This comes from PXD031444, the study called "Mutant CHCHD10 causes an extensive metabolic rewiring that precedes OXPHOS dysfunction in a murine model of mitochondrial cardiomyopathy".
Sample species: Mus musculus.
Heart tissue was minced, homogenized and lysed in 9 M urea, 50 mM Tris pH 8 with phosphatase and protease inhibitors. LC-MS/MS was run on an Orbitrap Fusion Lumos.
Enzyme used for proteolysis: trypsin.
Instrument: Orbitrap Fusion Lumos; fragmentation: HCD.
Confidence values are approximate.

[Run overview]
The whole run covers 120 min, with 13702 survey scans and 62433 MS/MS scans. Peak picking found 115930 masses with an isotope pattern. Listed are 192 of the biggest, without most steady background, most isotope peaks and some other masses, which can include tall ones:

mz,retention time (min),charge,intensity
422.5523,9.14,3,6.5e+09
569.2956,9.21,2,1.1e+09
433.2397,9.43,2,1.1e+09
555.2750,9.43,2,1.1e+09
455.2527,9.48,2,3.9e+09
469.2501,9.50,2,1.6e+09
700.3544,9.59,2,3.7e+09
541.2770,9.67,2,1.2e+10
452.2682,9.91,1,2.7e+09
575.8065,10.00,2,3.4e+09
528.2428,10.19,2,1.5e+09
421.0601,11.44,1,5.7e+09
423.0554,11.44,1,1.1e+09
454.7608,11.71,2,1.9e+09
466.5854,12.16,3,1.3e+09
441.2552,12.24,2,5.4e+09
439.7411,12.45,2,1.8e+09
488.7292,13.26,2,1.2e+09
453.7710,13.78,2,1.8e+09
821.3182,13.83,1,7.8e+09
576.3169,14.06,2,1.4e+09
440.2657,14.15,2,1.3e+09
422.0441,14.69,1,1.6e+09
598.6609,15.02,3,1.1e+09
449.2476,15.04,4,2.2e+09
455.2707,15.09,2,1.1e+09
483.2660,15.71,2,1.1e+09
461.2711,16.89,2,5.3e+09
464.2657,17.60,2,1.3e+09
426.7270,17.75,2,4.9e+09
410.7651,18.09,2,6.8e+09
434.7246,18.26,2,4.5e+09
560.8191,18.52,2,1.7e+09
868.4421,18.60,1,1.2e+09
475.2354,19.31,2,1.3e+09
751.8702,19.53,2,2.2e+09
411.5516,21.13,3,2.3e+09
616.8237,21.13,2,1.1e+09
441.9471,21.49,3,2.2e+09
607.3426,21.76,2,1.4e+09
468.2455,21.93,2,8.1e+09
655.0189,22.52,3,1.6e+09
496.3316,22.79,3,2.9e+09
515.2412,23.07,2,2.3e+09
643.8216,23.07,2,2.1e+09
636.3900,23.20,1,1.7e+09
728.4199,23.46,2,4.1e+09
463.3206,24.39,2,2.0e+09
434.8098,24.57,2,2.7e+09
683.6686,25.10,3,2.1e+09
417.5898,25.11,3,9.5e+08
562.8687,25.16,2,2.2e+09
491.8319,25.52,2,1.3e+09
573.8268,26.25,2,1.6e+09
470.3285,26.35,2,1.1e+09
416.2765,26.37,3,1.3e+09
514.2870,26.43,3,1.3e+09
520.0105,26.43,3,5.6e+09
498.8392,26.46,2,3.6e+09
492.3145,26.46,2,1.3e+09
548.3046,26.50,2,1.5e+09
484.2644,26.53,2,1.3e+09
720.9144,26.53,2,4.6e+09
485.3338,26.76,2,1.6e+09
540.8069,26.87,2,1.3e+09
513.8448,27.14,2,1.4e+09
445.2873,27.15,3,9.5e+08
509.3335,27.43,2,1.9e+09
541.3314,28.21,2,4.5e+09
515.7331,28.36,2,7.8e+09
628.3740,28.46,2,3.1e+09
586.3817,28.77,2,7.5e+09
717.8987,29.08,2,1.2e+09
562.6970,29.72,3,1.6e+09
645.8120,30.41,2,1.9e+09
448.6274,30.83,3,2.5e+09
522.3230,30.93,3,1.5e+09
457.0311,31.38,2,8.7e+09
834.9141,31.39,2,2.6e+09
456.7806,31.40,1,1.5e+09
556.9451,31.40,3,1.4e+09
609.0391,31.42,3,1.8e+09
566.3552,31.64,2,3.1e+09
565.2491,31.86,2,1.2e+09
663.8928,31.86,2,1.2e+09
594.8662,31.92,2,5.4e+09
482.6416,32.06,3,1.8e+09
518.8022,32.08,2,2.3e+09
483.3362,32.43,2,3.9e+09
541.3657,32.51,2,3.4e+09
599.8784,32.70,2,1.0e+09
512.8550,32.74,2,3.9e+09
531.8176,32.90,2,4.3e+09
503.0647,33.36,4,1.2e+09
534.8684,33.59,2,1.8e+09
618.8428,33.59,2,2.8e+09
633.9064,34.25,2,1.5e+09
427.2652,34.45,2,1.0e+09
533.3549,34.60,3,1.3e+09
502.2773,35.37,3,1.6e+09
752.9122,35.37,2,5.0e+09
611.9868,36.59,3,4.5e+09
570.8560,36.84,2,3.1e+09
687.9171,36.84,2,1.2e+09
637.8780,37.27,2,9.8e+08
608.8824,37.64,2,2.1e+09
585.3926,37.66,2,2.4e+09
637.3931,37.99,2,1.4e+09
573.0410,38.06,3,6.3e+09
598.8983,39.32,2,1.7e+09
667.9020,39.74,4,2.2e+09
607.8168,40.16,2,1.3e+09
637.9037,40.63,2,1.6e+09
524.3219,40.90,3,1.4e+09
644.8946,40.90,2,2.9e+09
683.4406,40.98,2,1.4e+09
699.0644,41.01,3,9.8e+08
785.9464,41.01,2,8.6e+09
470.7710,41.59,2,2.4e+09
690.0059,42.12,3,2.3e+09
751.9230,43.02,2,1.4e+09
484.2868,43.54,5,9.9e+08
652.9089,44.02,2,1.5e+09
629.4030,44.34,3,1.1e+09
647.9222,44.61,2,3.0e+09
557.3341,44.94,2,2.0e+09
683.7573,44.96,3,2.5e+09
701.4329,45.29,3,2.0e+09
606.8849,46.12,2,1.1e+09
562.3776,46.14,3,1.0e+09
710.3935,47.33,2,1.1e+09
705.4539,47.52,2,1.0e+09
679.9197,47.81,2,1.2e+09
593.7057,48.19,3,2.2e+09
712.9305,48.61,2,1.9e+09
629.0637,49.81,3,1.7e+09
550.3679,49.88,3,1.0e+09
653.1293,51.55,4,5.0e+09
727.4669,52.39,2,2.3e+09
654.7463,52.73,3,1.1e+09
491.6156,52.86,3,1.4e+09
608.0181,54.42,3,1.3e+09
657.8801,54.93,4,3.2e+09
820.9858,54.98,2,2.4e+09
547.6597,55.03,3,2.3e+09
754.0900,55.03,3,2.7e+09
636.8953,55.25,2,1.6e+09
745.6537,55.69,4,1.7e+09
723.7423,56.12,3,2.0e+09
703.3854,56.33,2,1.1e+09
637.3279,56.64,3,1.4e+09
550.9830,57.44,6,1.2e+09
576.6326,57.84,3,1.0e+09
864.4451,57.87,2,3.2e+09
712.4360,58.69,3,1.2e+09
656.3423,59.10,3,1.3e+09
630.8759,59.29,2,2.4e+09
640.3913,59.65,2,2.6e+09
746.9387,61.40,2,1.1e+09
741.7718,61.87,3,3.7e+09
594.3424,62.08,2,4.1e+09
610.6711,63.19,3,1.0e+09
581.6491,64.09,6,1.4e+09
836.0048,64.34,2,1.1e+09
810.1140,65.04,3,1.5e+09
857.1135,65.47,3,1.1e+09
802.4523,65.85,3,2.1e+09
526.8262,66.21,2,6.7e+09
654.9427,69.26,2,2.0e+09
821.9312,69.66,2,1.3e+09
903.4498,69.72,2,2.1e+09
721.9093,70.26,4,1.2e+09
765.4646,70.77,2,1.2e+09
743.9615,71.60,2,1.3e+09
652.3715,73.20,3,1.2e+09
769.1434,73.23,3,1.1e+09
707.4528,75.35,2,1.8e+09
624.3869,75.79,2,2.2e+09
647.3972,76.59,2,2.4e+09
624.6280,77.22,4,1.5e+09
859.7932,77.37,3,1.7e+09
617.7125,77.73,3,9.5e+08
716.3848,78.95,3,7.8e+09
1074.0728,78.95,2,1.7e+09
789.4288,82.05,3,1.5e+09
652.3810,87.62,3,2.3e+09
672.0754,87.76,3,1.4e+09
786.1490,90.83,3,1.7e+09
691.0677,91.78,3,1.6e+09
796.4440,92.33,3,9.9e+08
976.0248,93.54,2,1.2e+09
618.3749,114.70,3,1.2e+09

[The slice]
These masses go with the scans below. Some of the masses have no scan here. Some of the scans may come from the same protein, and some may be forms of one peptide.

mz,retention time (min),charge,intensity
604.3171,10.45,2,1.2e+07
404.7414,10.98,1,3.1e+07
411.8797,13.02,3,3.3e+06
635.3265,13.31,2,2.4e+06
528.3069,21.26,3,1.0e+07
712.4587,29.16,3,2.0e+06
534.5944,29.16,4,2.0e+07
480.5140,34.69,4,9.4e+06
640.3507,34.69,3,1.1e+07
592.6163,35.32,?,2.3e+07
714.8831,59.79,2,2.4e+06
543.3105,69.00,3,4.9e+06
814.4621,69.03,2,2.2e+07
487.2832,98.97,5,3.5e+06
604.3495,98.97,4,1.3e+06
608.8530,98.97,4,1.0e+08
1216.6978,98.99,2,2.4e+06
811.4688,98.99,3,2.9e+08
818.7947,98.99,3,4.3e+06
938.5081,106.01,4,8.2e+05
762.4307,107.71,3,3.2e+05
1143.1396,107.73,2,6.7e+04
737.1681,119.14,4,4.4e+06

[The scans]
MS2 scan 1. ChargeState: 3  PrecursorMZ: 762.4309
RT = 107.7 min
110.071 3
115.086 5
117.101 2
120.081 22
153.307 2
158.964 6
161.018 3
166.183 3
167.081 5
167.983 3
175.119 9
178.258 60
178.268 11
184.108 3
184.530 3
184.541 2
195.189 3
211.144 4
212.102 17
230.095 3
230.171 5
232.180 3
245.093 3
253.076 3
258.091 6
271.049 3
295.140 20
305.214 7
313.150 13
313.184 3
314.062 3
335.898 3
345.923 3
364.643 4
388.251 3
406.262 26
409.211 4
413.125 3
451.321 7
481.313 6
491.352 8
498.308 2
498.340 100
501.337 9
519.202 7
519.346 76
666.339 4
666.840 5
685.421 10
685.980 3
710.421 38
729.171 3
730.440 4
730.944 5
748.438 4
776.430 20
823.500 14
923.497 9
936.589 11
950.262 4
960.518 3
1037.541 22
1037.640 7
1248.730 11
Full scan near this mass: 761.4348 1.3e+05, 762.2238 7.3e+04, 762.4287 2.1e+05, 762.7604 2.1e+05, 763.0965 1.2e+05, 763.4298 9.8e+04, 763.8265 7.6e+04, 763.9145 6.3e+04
Fragment assignments:
mz,ion
175.12,y1 +R
498.34,y4 +PLL
710.42,y6 +PD
823.50,y7 +L
936.59,y8 +L
1037.64,y9 +T
1248.73,y11 +PN
406.26,b1 +[+304.2071]-T
519.35,b2 +I
776.43,b4 +PC[+57.0215]
923.50,b5 +F
1037.54,b6 +N
481.31,y4-17
501.34,b2-18
491.35,a2
748.44,a4
184.11,internal NP-28
211.14,internal IP
212.10,internal NP
230.10,internal PC[+57.0215]-28
258.09,internal PC[+57.0215]
295.14,internal PNT-18
313.15,internal PNT
519.20,internal PC[+57.0215]FN
120.08,Imm-F
305.21,cleaved tag
Likeliest peptide: [+304.2071]-TIPC[+57.0215]FNPNTLLPDPLLR
Certainty: confident

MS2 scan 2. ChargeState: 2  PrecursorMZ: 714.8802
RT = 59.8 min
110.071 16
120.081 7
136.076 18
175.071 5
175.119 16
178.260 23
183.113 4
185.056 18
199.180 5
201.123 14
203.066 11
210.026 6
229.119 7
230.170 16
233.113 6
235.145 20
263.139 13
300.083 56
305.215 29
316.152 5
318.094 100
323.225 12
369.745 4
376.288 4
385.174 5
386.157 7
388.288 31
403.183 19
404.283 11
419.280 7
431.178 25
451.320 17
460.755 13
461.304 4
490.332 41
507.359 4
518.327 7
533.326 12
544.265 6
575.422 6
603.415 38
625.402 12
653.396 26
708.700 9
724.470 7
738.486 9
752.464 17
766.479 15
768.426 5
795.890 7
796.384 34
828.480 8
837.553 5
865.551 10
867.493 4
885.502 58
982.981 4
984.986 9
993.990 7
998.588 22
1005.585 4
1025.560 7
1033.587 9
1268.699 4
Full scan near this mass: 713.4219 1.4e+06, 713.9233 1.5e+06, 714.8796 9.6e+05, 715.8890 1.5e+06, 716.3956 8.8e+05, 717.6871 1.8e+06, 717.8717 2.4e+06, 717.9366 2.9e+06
Fragment assignments:
mz,ion
233.11,y2 +VD
828.48,y4 +K[+304.2071]Y
885.50,y5 +G
998.59,y6 +L
203.07,b2 +DS
318.09,b3 +D
431.18,b4 +I
544.27,b5 +L
1033.59,b7 +GK[+304.2071]
867.49,y5-18
185.06,b2-18
300.08,b3-18
175.07,a2
403.18,a4
1005.59,a7
316.15,internal SDI
603.42,internal LGK[+304.2071]
653.40,internal GK[+304.2071]Y
752.46,internal GK[+304.2071]YV
766.48,internal LGK[+304.2071]Y
136.08,Imm-Y
305.22,cleaved tag
Likeliest peptide: DSDILGK[+304.2071]YVD
Certainty: confident

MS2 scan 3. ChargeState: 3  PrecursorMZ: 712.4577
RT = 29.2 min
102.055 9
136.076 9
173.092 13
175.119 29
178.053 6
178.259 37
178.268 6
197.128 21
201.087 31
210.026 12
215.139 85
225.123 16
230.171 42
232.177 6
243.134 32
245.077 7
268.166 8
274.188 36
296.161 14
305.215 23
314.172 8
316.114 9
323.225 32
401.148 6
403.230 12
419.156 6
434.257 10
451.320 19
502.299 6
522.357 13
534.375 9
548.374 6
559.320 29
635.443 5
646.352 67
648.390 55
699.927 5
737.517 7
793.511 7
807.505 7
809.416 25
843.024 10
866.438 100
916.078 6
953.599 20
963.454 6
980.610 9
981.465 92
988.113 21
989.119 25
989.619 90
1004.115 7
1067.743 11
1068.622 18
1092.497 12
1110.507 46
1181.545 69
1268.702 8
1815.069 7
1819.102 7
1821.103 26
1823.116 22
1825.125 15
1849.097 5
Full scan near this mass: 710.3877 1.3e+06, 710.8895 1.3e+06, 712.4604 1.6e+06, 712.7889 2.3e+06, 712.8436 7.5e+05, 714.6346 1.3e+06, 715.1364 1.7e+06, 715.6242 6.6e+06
Fragment assignments:
mz,ion
451.32,y1 +K[+304.2071]
522.36,y2 +A
635.44,y3 +L
1067.74,y4 +K[+304.2071]
534.38,y4^2+
699.93,y7^2+ +SED
737.52,b1 +[+304.2071]-K[+304.2071]
953.60,b3 +SE
1068.62,b4 +D
807.51,b6^2+ +K[+304.2071]L
843.02,b7^2+ +A
102.06,Imm-E
305.22,cleaved tag
Likeliest peptide: [+304.2071]-K[+304.2071]SEDK[+304.2071]LAK[+304.2071]
Certainty: fairly confident

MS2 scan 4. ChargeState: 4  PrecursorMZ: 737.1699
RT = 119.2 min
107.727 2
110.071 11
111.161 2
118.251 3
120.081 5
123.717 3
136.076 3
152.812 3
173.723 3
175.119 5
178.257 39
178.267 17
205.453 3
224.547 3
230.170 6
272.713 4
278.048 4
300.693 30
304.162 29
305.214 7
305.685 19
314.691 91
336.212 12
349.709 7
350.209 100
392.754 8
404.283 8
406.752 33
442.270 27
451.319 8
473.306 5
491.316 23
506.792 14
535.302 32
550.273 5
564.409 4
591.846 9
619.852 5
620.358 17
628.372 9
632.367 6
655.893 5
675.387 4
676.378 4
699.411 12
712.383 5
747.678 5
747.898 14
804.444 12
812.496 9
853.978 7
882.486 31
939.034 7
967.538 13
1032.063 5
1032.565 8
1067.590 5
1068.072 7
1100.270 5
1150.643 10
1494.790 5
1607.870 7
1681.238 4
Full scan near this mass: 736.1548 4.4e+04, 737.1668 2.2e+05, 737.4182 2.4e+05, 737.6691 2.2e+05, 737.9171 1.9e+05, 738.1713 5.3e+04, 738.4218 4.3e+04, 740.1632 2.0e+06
Fragment assignments:
mz,ion
175.12,y1 +R
304.16,y2 +E
1150.64,y7
632.37,y8^2+ +I
712.38,y9^2+ +C[+57.0215]
1494.79,y10 +A
747.90,y10^2+
1607.87,y11 +I
804.44,y11^2+
853.98,y12^2+ +V
882.49,y13^2+ +G
939.03,y14^2+ +L
967.54,y15^2+ +G
1032.06,y16^2+ +E
1067.59,y17^2+ +A
404.28,b1 +[+304.2071]-V
491.32,b2 +S
628.37,b3 +H
314.69,b3^2+
699.41,b4 +A
350.21,b4^2+
812.50,b5 +L
406.75,b5^2+
442.27,b6^2+ +A
506.79,b7^2+ +E
535.30,b8^2+ +G
591.85,b9^2+ +L
620.36,b10^2+ +G
473.31,b2-18
305.69,b3-18^2+
110.07,Imm-H
305.21,cleaved tag
1032.57,y16^2+ iso1
Likeliest peptide: [+304.2071]-VSHALAEGLGVIAC[+57.0215]IGEK[+304.2071]LDER
Certainty: confident

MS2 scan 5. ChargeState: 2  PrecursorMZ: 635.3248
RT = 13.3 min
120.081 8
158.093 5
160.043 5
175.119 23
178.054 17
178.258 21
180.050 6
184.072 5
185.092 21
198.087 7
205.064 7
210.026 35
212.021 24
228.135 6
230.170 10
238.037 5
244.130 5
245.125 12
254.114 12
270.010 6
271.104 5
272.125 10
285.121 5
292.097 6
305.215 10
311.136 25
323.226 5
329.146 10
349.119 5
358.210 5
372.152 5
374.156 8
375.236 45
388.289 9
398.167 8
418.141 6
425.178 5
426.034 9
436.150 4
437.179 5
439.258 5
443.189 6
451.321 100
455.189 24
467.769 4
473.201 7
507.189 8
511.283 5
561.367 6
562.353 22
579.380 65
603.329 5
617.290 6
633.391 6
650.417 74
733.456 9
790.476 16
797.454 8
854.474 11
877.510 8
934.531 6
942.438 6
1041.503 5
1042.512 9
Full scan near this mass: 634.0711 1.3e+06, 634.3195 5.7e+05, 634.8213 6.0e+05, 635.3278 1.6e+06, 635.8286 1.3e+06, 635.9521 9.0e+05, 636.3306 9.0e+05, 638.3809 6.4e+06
Fragment assignments:
mz,ion
451.32,y1 +K[+304.2071]
579.38,y2 +Q
650.42,y3 +A
797.45,y4 +M[+15.9949]
854.47,y5 +G
185.09,b2 +[+42.0106]-AA
272.13,b3 +S
329.15,b4 +G
473.20,b6 +SG
561.37,y2-18
562.35,y2-17
633.39,y3-17
733.46,y4-64
790.48,y5-64
877.51,y6-64
934.53,y7-64
254.11,b3-18
311.14,b4-18
398.17,b5-18
455.19,b6-18
244.13,a3
603.33,p-64^2+
205.06,internal GM[+15.9949]
292.10,internal SGM[+15.9949]
349.12,internal GSGM[+15.9949]
305.22,cleaved tag
Likeliest peptide: [+42.0106]-AASGSGM[+15.9949]AQK[+304.2071]
Certainty: confident

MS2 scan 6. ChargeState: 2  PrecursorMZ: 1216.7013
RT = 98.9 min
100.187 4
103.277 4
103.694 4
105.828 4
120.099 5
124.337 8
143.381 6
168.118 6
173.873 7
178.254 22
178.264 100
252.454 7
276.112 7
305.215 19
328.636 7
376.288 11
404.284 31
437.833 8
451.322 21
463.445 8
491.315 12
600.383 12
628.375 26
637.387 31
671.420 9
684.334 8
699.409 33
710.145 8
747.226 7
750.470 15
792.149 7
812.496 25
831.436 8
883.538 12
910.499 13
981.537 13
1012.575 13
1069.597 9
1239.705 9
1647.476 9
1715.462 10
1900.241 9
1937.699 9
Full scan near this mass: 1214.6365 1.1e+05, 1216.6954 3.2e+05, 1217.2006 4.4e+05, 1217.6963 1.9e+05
Compared with scan 4, this peptide measures about 513.26 Da lighter. The peaks in common include scan 4's b1, b2, b3, b4 and b5. Moved by the same mass: scan 4's y7 to 637.39 (y3 here), y10 to 981.54 (y6 here).
Fragment assignments:
mz,ion
451.32,y1 +K[+304.2071]
637.39,y3 +GE
750.47,y4 +I
910.50,y5 +C[+57.0215]
981.54,y6 +A
404.28,b1 +[+304.2071]-V
491.32,b2 +S
628.38,b3 +H
699.41,b4 +A
812.50,b5 +L
883.54,b6 +A
1012.58,b7 +E
1069.60,b8 +G
1239.71,b10 +LG
376.29,a1
600.38,a3
671.42,a4
305.22,cleaved tag
Likeliest peptide: [+304.2071]-VSHALAEGLGVIAC[+57.0215]IGEK[+304.2071]
Certainty: confident

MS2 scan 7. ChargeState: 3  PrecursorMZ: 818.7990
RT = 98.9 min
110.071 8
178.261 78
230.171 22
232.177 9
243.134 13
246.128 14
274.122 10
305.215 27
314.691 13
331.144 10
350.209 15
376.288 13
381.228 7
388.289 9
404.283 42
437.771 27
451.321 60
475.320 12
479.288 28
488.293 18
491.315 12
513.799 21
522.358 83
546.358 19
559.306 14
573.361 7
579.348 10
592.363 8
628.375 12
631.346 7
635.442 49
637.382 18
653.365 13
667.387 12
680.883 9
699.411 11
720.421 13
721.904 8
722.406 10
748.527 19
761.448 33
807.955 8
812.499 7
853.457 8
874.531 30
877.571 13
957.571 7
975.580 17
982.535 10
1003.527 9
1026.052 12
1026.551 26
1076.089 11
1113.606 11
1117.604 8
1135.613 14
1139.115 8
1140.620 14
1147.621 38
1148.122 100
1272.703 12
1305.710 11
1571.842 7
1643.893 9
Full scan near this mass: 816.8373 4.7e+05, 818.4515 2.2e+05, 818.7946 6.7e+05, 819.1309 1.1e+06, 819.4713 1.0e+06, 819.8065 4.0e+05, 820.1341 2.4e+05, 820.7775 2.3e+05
Fragment assignments: no ion series assigned
Likeliest peptide: none found

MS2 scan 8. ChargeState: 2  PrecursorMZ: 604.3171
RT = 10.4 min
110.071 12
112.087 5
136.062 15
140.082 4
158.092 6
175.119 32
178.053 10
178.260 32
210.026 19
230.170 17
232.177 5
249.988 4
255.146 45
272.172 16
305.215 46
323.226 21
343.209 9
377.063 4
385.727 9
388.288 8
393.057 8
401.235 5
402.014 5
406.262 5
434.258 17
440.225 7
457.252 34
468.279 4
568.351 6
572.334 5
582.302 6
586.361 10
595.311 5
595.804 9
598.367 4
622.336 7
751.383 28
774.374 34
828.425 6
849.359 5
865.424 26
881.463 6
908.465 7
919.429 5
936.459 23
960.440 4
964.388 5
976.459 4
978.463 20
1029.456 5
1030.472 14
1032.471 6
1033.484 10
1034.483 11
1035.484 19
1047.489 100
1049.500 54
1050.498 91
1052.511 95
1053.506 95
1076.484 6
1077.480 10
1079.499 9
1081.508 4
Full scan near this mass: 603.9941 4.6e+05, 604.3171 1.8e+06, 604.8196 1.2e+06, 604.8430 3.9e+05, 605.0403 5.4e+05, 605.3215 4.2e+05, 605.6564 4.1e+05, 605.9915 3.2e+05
Fragment assignments:
mz,ion
175.12,y1 +R
272.17,y2 +P
343.21,y3 +A
457.25,y4 +N
774.37,y7 +STE
434.26,b1 +[+304.2071]-E
622.34,b3 +ST
751.38,b4 +E
865.42,b5 +N
936.46,b6 +A
158.09,y1-17
255.15,y2-17
440.23,y4-17
919.43,b6-17
406.26,a1
908.47,a6
595.31,p-18^2+
595.80,p-17^2+
112.09,Imm-R-17
305.22,cleaved tag
Likeliest peptide: [+304.2071]-ESTENAPR
Certainty: confident

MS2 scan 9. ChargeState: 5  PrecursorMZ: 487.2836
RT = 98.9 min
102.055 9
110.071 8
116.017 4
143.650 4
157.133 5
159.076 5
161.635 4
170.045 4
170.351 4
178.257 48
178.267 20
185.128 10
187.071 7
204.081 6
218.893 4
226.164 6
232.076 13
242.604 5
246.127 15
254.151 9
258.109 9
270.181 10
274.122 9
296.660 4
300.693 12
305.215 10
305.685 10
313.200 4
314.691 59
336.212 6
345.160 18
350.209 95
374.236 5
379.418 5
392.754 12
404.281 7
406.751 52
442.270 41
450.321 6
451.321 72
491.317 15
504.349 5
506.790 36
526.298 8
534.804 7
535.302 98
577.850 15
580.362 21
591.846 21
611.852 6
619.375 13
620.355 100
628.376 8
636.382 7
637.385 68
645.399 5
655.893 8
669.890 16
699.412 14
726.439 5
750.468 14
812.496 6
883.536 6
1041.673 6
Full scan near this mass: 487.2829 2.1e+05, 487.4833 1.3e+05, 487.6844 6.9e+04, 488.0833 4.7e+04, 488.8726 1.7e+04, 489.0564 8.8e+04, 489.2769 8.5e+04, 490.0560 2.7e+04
Same neutral mass as scan 6, at another charge and at about the same time. Recurring here: that scan's b2, b3, b4, b5, b6, y1, y3 and y4.
Fragment assignments:
mz,ion
451.32,y1 +K[+304.2071]
226.16,y1^2+
580.36,y2 +E
637.39,y3 +G
750.47,y4 +I
404.28,b1 +[+304.2071]-V
491.32,b2 +S
628.38,b3 +H
314.69,b3^2+
699.41,b4 +A
350.21,b4^2+
812.50,b5 +L
406.75,b5^2+
883.54,b6 +A
442.27,b6^2+
506.79,b7^2+ +E
535.30,b8^2+ +G
591.85,b9^2+ +L
620.36,b10^2+ +G
669.89,b11^2+ +V
619.38,y3-18
305.69,b3-18^2+
526.30,b8-18^2+
157.13,internal AL-28
159.08,internal EG-28
185.13,internal AL
187.07,internal EG
204.08,internal AC[+57.0215]-28
232.08,internal AC[+57.0215]
246.13,internal C[+57.0215]I-28
258.11,internal AEG
270.18,internal LGV
274.12,internal C[+57.0215]I
345.16,internal IAC[+57.0215]
102.06,Imm-E
110.07,Imm-H
305.22,cleaved tag
Likeliest peptide: [+304.2071]-VSHALAEGLGVIAC[+57.0215]IGEK[+304.2071]
Certainty: confident

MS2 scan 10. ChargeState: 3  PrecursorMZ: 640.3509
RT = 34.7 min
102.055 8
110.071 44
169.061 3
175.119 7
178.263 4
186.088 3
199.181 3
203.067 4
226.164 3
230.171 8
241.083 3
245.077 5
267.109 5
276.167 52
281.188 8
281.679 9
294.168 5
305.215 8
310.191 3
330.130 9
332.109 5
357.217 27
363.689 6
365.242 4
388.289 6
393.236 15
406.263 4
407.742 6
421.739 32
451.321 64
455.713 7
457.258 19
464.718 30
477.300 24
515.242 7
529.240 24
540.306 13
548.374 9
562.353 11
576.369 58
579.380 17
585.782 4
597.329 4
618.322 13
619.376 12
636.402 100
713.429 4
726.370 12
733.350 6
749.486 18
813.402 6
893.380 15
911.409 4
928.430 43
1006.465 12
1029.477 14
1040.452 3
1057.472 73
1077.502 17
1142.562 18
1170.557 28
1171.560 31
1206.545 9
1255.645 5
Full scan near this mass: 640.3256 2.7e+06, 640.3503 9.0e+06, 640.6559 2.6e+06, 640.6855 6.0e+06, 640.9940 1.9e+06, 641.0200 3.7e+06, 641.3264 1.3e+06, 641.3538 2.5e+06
Fragment assignments:
mz,ion
451.32,y1 +K[+304.2071]
226.16,y1^2+
579.38,y2 +Q
636.40,y3 +G
749.49,y4 +I
294.17,b2 +RH
393.24,b3 +V
540.31,b4 +F
597.33,b5 +G
726.37,b6 +E
363.69,b6^2+
813.40,b7 +S
928.43,b8 +D
464.72,b8^2+
1057.47,b9 +E
529.24,b9^2+
1170.56,b10 +L
585.78,b10^2+
562.35,y2-17
281.68,y2-17^2+
619.38,y3-17
310.19,y3-17^2+
911.41,b8-17
455.71,b8-18^2+
1040.45,b9-17
365.24,a3
1029.48,a9
1142.56,a10
186.09,internal GQ
203.07,internal SD
245.08,internal DE
332.11,internal ESD
102.06,Imm-E
110.07,Imm-H
305.22,cleaved tag
1171.56,b10 iso1
Likeliest peptide: RHVFGESDELIGQK[+304.2071]
Certainty: confident

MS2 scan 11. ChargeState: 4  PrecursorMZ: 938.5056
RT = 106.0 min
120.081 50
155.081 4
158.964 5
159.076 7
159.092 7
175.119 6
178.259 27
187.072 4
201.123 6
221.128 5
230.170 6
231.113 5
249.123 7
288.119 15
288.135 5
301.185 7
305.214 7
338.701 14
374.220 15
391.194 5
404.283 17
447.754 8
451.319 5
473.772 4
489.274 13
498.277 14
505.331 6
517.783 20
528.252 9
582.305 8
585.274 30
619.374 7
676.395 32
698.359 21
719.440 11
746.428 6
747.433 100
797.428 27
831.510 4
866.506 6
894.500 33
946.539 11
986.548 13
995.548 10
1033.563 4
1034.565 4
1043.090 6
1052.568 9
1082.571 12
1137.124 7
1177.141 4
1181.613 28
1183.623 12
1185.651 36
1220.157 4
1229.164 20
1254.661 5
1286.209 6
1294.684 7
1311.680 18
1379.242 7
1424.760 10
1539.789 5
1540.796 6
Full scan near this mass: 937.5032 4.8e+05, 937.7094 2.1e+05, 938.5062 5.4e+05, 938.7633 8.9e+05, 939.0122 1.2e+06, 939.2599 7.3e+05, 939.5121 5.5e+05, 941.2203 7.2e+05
Fragment assignments:
mz,ion
175.12,y1 +R
391.19,y3 +SE
528.25,y4 +H
585.27,y5 +G
698.36,y6 +L
797.43,y7 +V
1082.57,y9 +WV
1183.62,y10 +T
1254.66,y11 +A
1311.68,y12 +G
1424.76,y13 +L
1539.79,y14 +D
986.55,y15^2+ +K[+304.2071]
1043.09,y16^2+ +I
1137.12,y18^2+ +GM
1185.65,y19^2+ +P
1229.16,y20^2+ +S
404.28,b1 +[+304.2071]-V
505.33,b2 +T
619.37,b3 +N
676.40,b4 +G
747.43,b5 +A
894.50,b6 +F
995.55,b7 +T
1052.57,b8 +G
1181.61,b9 +E
1294.68,b10 +I
1177.14,y19-17^2+
1220.16,y20-18^2+
1034.57,b8-18
719.44,a5
866.51,a6
155.08,internal PG
159.08,internal TG
187.07,internal GE
201.12,internal IS
221.13,internal FT-28
231.11,internal FT-18
249.12,internal FT
288.12,internal TGE
288.14,internal TW
831.51,internal PGMIK[+304.2071]
946.54,internal PGMIK[+304.2071]D
120.08,Imm-F
159.09,Imm-W
305.21,cleaved tag
1540.80,y14 iso1
Likeliest peptide: [+304.2071]-VTNGAFTGEISPGMIK[+304.2071]DLGATWVVLGHSER
Certainty: fairly confident

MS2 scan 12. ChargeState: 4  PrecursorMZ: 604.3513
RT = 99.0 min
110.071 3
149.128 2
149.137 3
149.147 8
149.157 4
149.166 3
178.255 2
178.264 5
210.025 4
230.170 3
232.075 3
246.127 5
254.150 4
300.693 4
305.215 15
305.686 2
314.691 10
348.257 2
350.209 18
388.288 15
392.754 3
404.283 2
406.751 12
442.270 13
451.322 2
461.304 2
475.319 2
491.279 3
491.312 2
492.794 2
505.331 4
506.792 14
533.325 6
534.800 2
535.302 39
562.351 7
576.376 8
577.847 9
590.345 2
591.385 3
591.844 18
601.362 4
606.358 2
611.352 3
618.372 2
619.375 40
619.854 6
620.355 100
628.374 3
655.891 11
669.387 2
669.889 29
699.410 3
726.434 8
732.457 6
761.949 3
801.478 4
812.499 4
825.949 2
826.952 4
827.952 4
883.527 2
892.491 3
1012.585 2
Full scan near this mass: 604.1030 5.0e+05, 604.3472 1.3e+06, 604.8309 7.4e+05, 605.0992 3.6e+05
Against scan 9, this peptide measures about 18.01 Da lighter. Recurring here: scan 9's b6, b6^2+, b7^2+, b8^2+, b9^2+, b10^2+, b11^2+ and y1. Shifted by that mass: that scan's y2 to 562.35, y3 to 619.38, y4 to 732.46.
Fragment assignments:
mz,ion
451.32,y1 +K[+304.2071]
562.35,y2 +E[-18.0106]
619.38,y3 +G
732.46,y4 +I
892.49,y5 +C[+57.0215]
404.28,b1 +[+304.2071]-V
491.31,b2 +S
628.37,b3 +H
314.69,b3^2+
699.41,b4 +A
350.21,b4^2+
812.50,b5 +L
406.75,b5^2+
883.53,b6 +A
442.27,b6^2+
1012.59,b7 +E
506.79,b7^2+
535.30,b8^2+ +G
591.84,b9^2+ +L
620.36,b10^2+ +G
669.89,b11^2+ +V
726.43,b12^2+ +I
761.95,b13^2+ +A
601.36,y3-18
305.69,b3-18^2+
611.35,b10-18^2+
232.08,internal AC[+57.0215]
110.07,Imm-H
305.22,cleaved tag
Likeliest peptide: [+304.2071]-VSHALAEGLGVIAC[+57.0215]IGE[-18.0106]K[+304.2071]
Certainty: fairly confident

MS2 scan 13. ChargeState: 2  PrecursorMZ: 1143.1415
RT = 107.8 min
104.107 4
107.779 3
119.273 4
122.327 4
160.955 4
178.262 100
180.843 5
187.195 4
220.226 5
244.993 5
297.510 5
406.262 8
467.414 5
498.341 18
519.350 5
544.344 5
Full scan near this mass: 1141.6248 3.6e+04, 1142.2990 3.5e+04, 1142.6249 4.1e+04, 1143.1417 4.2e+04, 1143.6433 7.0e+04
The same neutral mass as scan 1, in a different charge state and at about the same time. Recurring here: scan 1's b1, b2 and y4.
Fragment assignments:
mz,ion
498.34,y4
406.26,b1 +[+304.2071]-T
519.35,b2 +I
Likeliest peptide: [+304.2071]-TIPC[+57.0215]FNPNTLLPDPLLR
Certainty: tentative

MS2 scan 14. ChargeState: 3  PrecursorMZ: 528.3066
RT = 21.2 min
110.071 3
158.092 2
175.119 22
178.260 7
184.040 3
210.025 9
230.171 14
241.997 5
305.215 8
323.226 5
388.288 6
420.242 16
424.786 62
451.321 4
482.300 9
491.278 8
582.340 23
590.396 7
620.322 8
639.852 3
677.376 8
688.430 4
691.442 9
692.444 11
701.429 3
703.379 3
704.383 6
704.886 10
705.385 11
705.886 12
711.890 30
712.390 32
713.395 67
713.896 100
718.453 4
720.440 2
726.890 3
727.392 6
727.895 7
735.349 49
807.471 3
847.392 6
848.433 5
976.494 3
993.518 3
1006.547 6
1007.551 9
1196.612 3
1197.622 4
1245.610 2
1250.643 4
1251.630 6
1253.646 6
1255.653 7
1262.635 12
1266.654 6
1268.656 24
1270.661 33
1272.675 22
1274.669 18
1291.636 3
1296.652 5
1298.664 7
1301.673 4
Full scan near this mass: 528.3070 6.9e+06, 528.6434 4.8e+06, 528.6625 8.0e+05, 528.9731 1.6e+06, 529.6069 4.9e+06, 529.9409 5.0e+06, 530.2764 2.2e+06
Fragment assignments:
mz,ion
175.12,y1 +R
424.79,y4^2+ +LQK[+304.2071]
482.30,y5^2+ +D
582.34,y7^2+ +AE
420.24,b1 +[+304.2071]-D
491.28,b2 +A
620.32,b3 +E
735.35,b4 +D
848.43,b5 +L
976.49,b6 +Q
158.09,y1-17
590.40,y2-17
718.45,y3-17
305.22,cleaved tag
Likeliest peptide: [+304.2071]-DAEDLQK[+304.2071]R
Certainty: confident

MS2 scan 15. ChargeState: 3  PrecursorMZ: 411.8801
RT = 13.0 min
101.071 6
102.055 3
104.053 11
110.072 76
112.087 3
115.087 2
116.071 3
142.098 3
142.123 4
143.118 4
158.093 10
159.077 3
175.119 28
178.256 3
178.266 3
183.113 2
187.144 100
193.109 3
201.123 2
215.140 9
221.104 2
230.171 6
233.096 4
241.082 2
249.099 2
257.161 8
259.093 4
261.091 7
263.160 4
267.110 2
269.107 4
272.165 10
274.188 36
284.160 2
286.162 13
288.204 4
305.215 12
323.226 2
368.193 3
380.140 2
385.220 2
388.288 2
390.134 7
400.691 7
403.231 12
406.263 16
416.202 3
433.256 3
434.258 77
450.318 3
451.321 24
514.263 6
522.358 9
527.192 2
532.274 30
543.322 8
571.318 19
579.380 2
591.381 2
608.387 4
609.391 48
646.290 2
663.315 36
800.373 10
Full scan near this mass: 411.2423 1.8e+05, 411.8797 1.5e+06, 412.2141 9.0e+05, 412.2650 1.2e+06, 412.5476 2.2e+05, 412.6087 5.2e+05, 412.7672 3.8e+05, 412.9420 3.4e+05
Fragment assignments:
mz,ion
175.12,y1 +R
274.19,y2 +V
403.23,y3 +E
532.27,y4 +E
663.32,y5 +M
800.37,y6 +H
400.69,y6^2+
434.26,b1 +[+304.2071]-E
571.32,b2 +H
286.16,b2^2+
416.20,b4^2+ +ME
158.09,y1-17
257.16,y2-17
385.22,y3-18
514.26,y4-18
646.29,y5-17
406.26,a1
543.32,a2
233.10,internal ME-28
241.08,internal EE-18
259.09,internal EE
261.09,internal ME
269.11,internal HM
390.13,internal MEE
527.19,internal HMEE
102.06,Imm-E
104.05,Imm-M
110.07,Imm-H
112.09,Imm-R-17
305.22,cleaved tag
Likeliest peptide: [+304.2071]-EHMEEVR
Certainty: confident

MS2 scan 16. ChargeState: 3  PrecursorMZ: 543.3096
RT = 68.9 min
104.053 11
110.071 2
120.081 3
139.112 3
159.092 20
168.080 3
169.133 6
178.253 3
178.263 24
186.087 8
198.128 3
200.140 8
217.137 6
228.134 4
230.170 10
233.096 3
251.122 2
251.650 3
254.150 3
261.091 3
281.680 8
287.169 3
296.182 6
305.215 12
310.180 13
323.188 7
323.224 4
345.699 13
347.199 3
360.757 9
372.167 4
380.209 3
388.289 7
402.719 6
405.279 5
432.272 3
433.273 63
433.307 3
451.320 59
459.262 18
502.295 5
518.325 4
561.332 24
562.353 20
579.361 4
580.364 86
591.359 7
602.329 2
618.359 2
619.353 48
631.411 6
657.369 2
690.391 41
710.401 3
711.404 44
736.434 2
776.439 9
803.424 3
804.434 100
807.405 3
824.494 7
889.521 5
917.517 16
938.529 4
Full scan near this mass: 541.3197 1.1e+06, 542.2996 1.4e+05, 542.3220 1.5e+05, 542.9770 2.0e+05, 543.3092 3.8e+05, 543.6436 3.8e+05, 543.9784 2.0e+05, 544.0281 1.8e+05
Fragment assignments:
mz,ion
451.32,y1 +K[+304.2071]
580.36,y2 +E
711.40,y3 +M
824.49,y4 +L
938.53,y5 +N
433.27,b1 +[+304.2071]-Q
619.35,b2 +W
690.39,b3 +A
804.43,b4 +N
917.52,b5 +L
433.31,y1-18
562.35,y2-18
281.68,y2-18^2+
347.20,y3-18^2+
602.33,b2-17
405.28,a1
591.36,a2
776.44,a4
889.52,a5
186.09,internal AN
200.14,internal NL-28
228.13,internal NL
233.10,internal ME-28
261.09,internal ME
372.17,internal WAN
104.05,Imm-M
159.09,Imm-W
305.22,cleaved tag
Likeliest peptide: [+304.2071]-QWANLMEK[+304.2071]
Certainty: confident

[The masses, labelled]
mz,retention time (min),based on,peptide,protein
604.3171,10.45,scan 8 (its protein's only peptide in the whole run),[+304.2071]-ESTENAPR,Npy (rests on one peptide)
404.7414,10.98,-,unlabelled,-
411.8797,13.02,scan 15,[+304.2071]-EHMEEVR,Apoe
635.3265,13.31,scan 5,[+42.0106]-AASGSGM[+15.9949]AQK[+304.2071],Cops5
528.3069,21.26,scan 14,[+304.2071]-DAEDLQK[+304.2071]R,Apoe
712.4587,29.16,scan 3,[+304.2071]-K[+304.2071]SEDK[+304.2071]LAK[+304.2071],Cops5
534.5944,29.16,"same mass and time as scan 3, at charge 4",[+304.2071]-K[+304.2071]SEDK[+304.2071]LAK[+304.2071],Cops5
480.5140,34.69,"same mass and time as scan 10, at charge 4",RHVFGESDELIGQK[+304.2071],Tpi1
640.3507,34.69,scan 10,RHVFGESDELIGQK[+304.2071],Tpi1
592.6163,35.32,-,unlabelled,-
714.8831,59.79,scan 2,DSDILGK[+304.2071]YVD,Hspe1
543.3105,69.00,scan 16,[+304.2071]-QWANLMEK[+304.2071],Apoe
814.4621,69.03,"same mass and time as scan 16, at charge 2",[+304.2071]-QWANLMEK[+304.2071],Apoe
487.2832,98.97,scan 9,[+304.2071]-VSHALAEGLGVIAC[+57.0215]IGEK[+304.2071],Tpi1
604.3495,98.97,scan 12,[+304.2071]-VSHALAEGLGVIAC[+57.0215]IGE[-18.0106]K[+304.2071],Tpi1
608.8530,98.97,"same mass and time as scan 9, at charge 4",[+304.2071]-VSHALAEGLGVIAC[+57.0215]IGEK[+304.2071],Tpi1
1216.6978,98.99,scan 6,[+304.2071]-VSHALAEGLGVIAC[+57.0215]IGEK[+304.2071],Tpi1
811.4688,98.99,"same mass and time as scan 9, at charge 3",[+304.2071]-VSHALAEGLGVIAC[+57.0215]IGEK[+304.2071],Tpi1
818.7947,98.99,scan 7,unlabelled,-
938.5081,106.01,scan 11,[+304.2071]-VTNGAFTGEISPGMIK[+304.2071]DLGATWVVLGHSER,Tpi1
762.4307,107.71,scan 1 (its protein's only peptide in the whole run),[+304.2071]-TIPC[+57.0215]FNPNTLLPDPLLR,Ca8 (rests on one peptide)
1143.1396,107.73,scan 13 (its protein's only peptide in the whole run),[+304.2071]-TIPC[+57.0215]FNPNTLLPDPLLR (uncertain),"Ca8, if the peptide is right (rests on one peptide)"
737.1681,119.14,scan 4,[+304.2071]-VSHALAEGLGVIAC[+57.0215]IGEK[+304.2071]LDER,Tpi1

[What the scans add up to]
- Scans 3 and 5: 2 peptides of COP9 signalosome complex subunit 5 (Cops5, O35864). These scans cover residues 2-11 and 295-302 of its 334 residues.
- Scans 4, 6, 9, 10, 11 and 12: 4 peptides of Triosephosphate isomerase (Tpi1, P17751). These scans cover residues 70-135 of its 249 residues.
- Scans 14, 15 and 16: 3 peptides of Apolipoprotein E (Apoe, P08226). These scans cover residues 161-168, 244-250 and 285-292 of its 311 residues.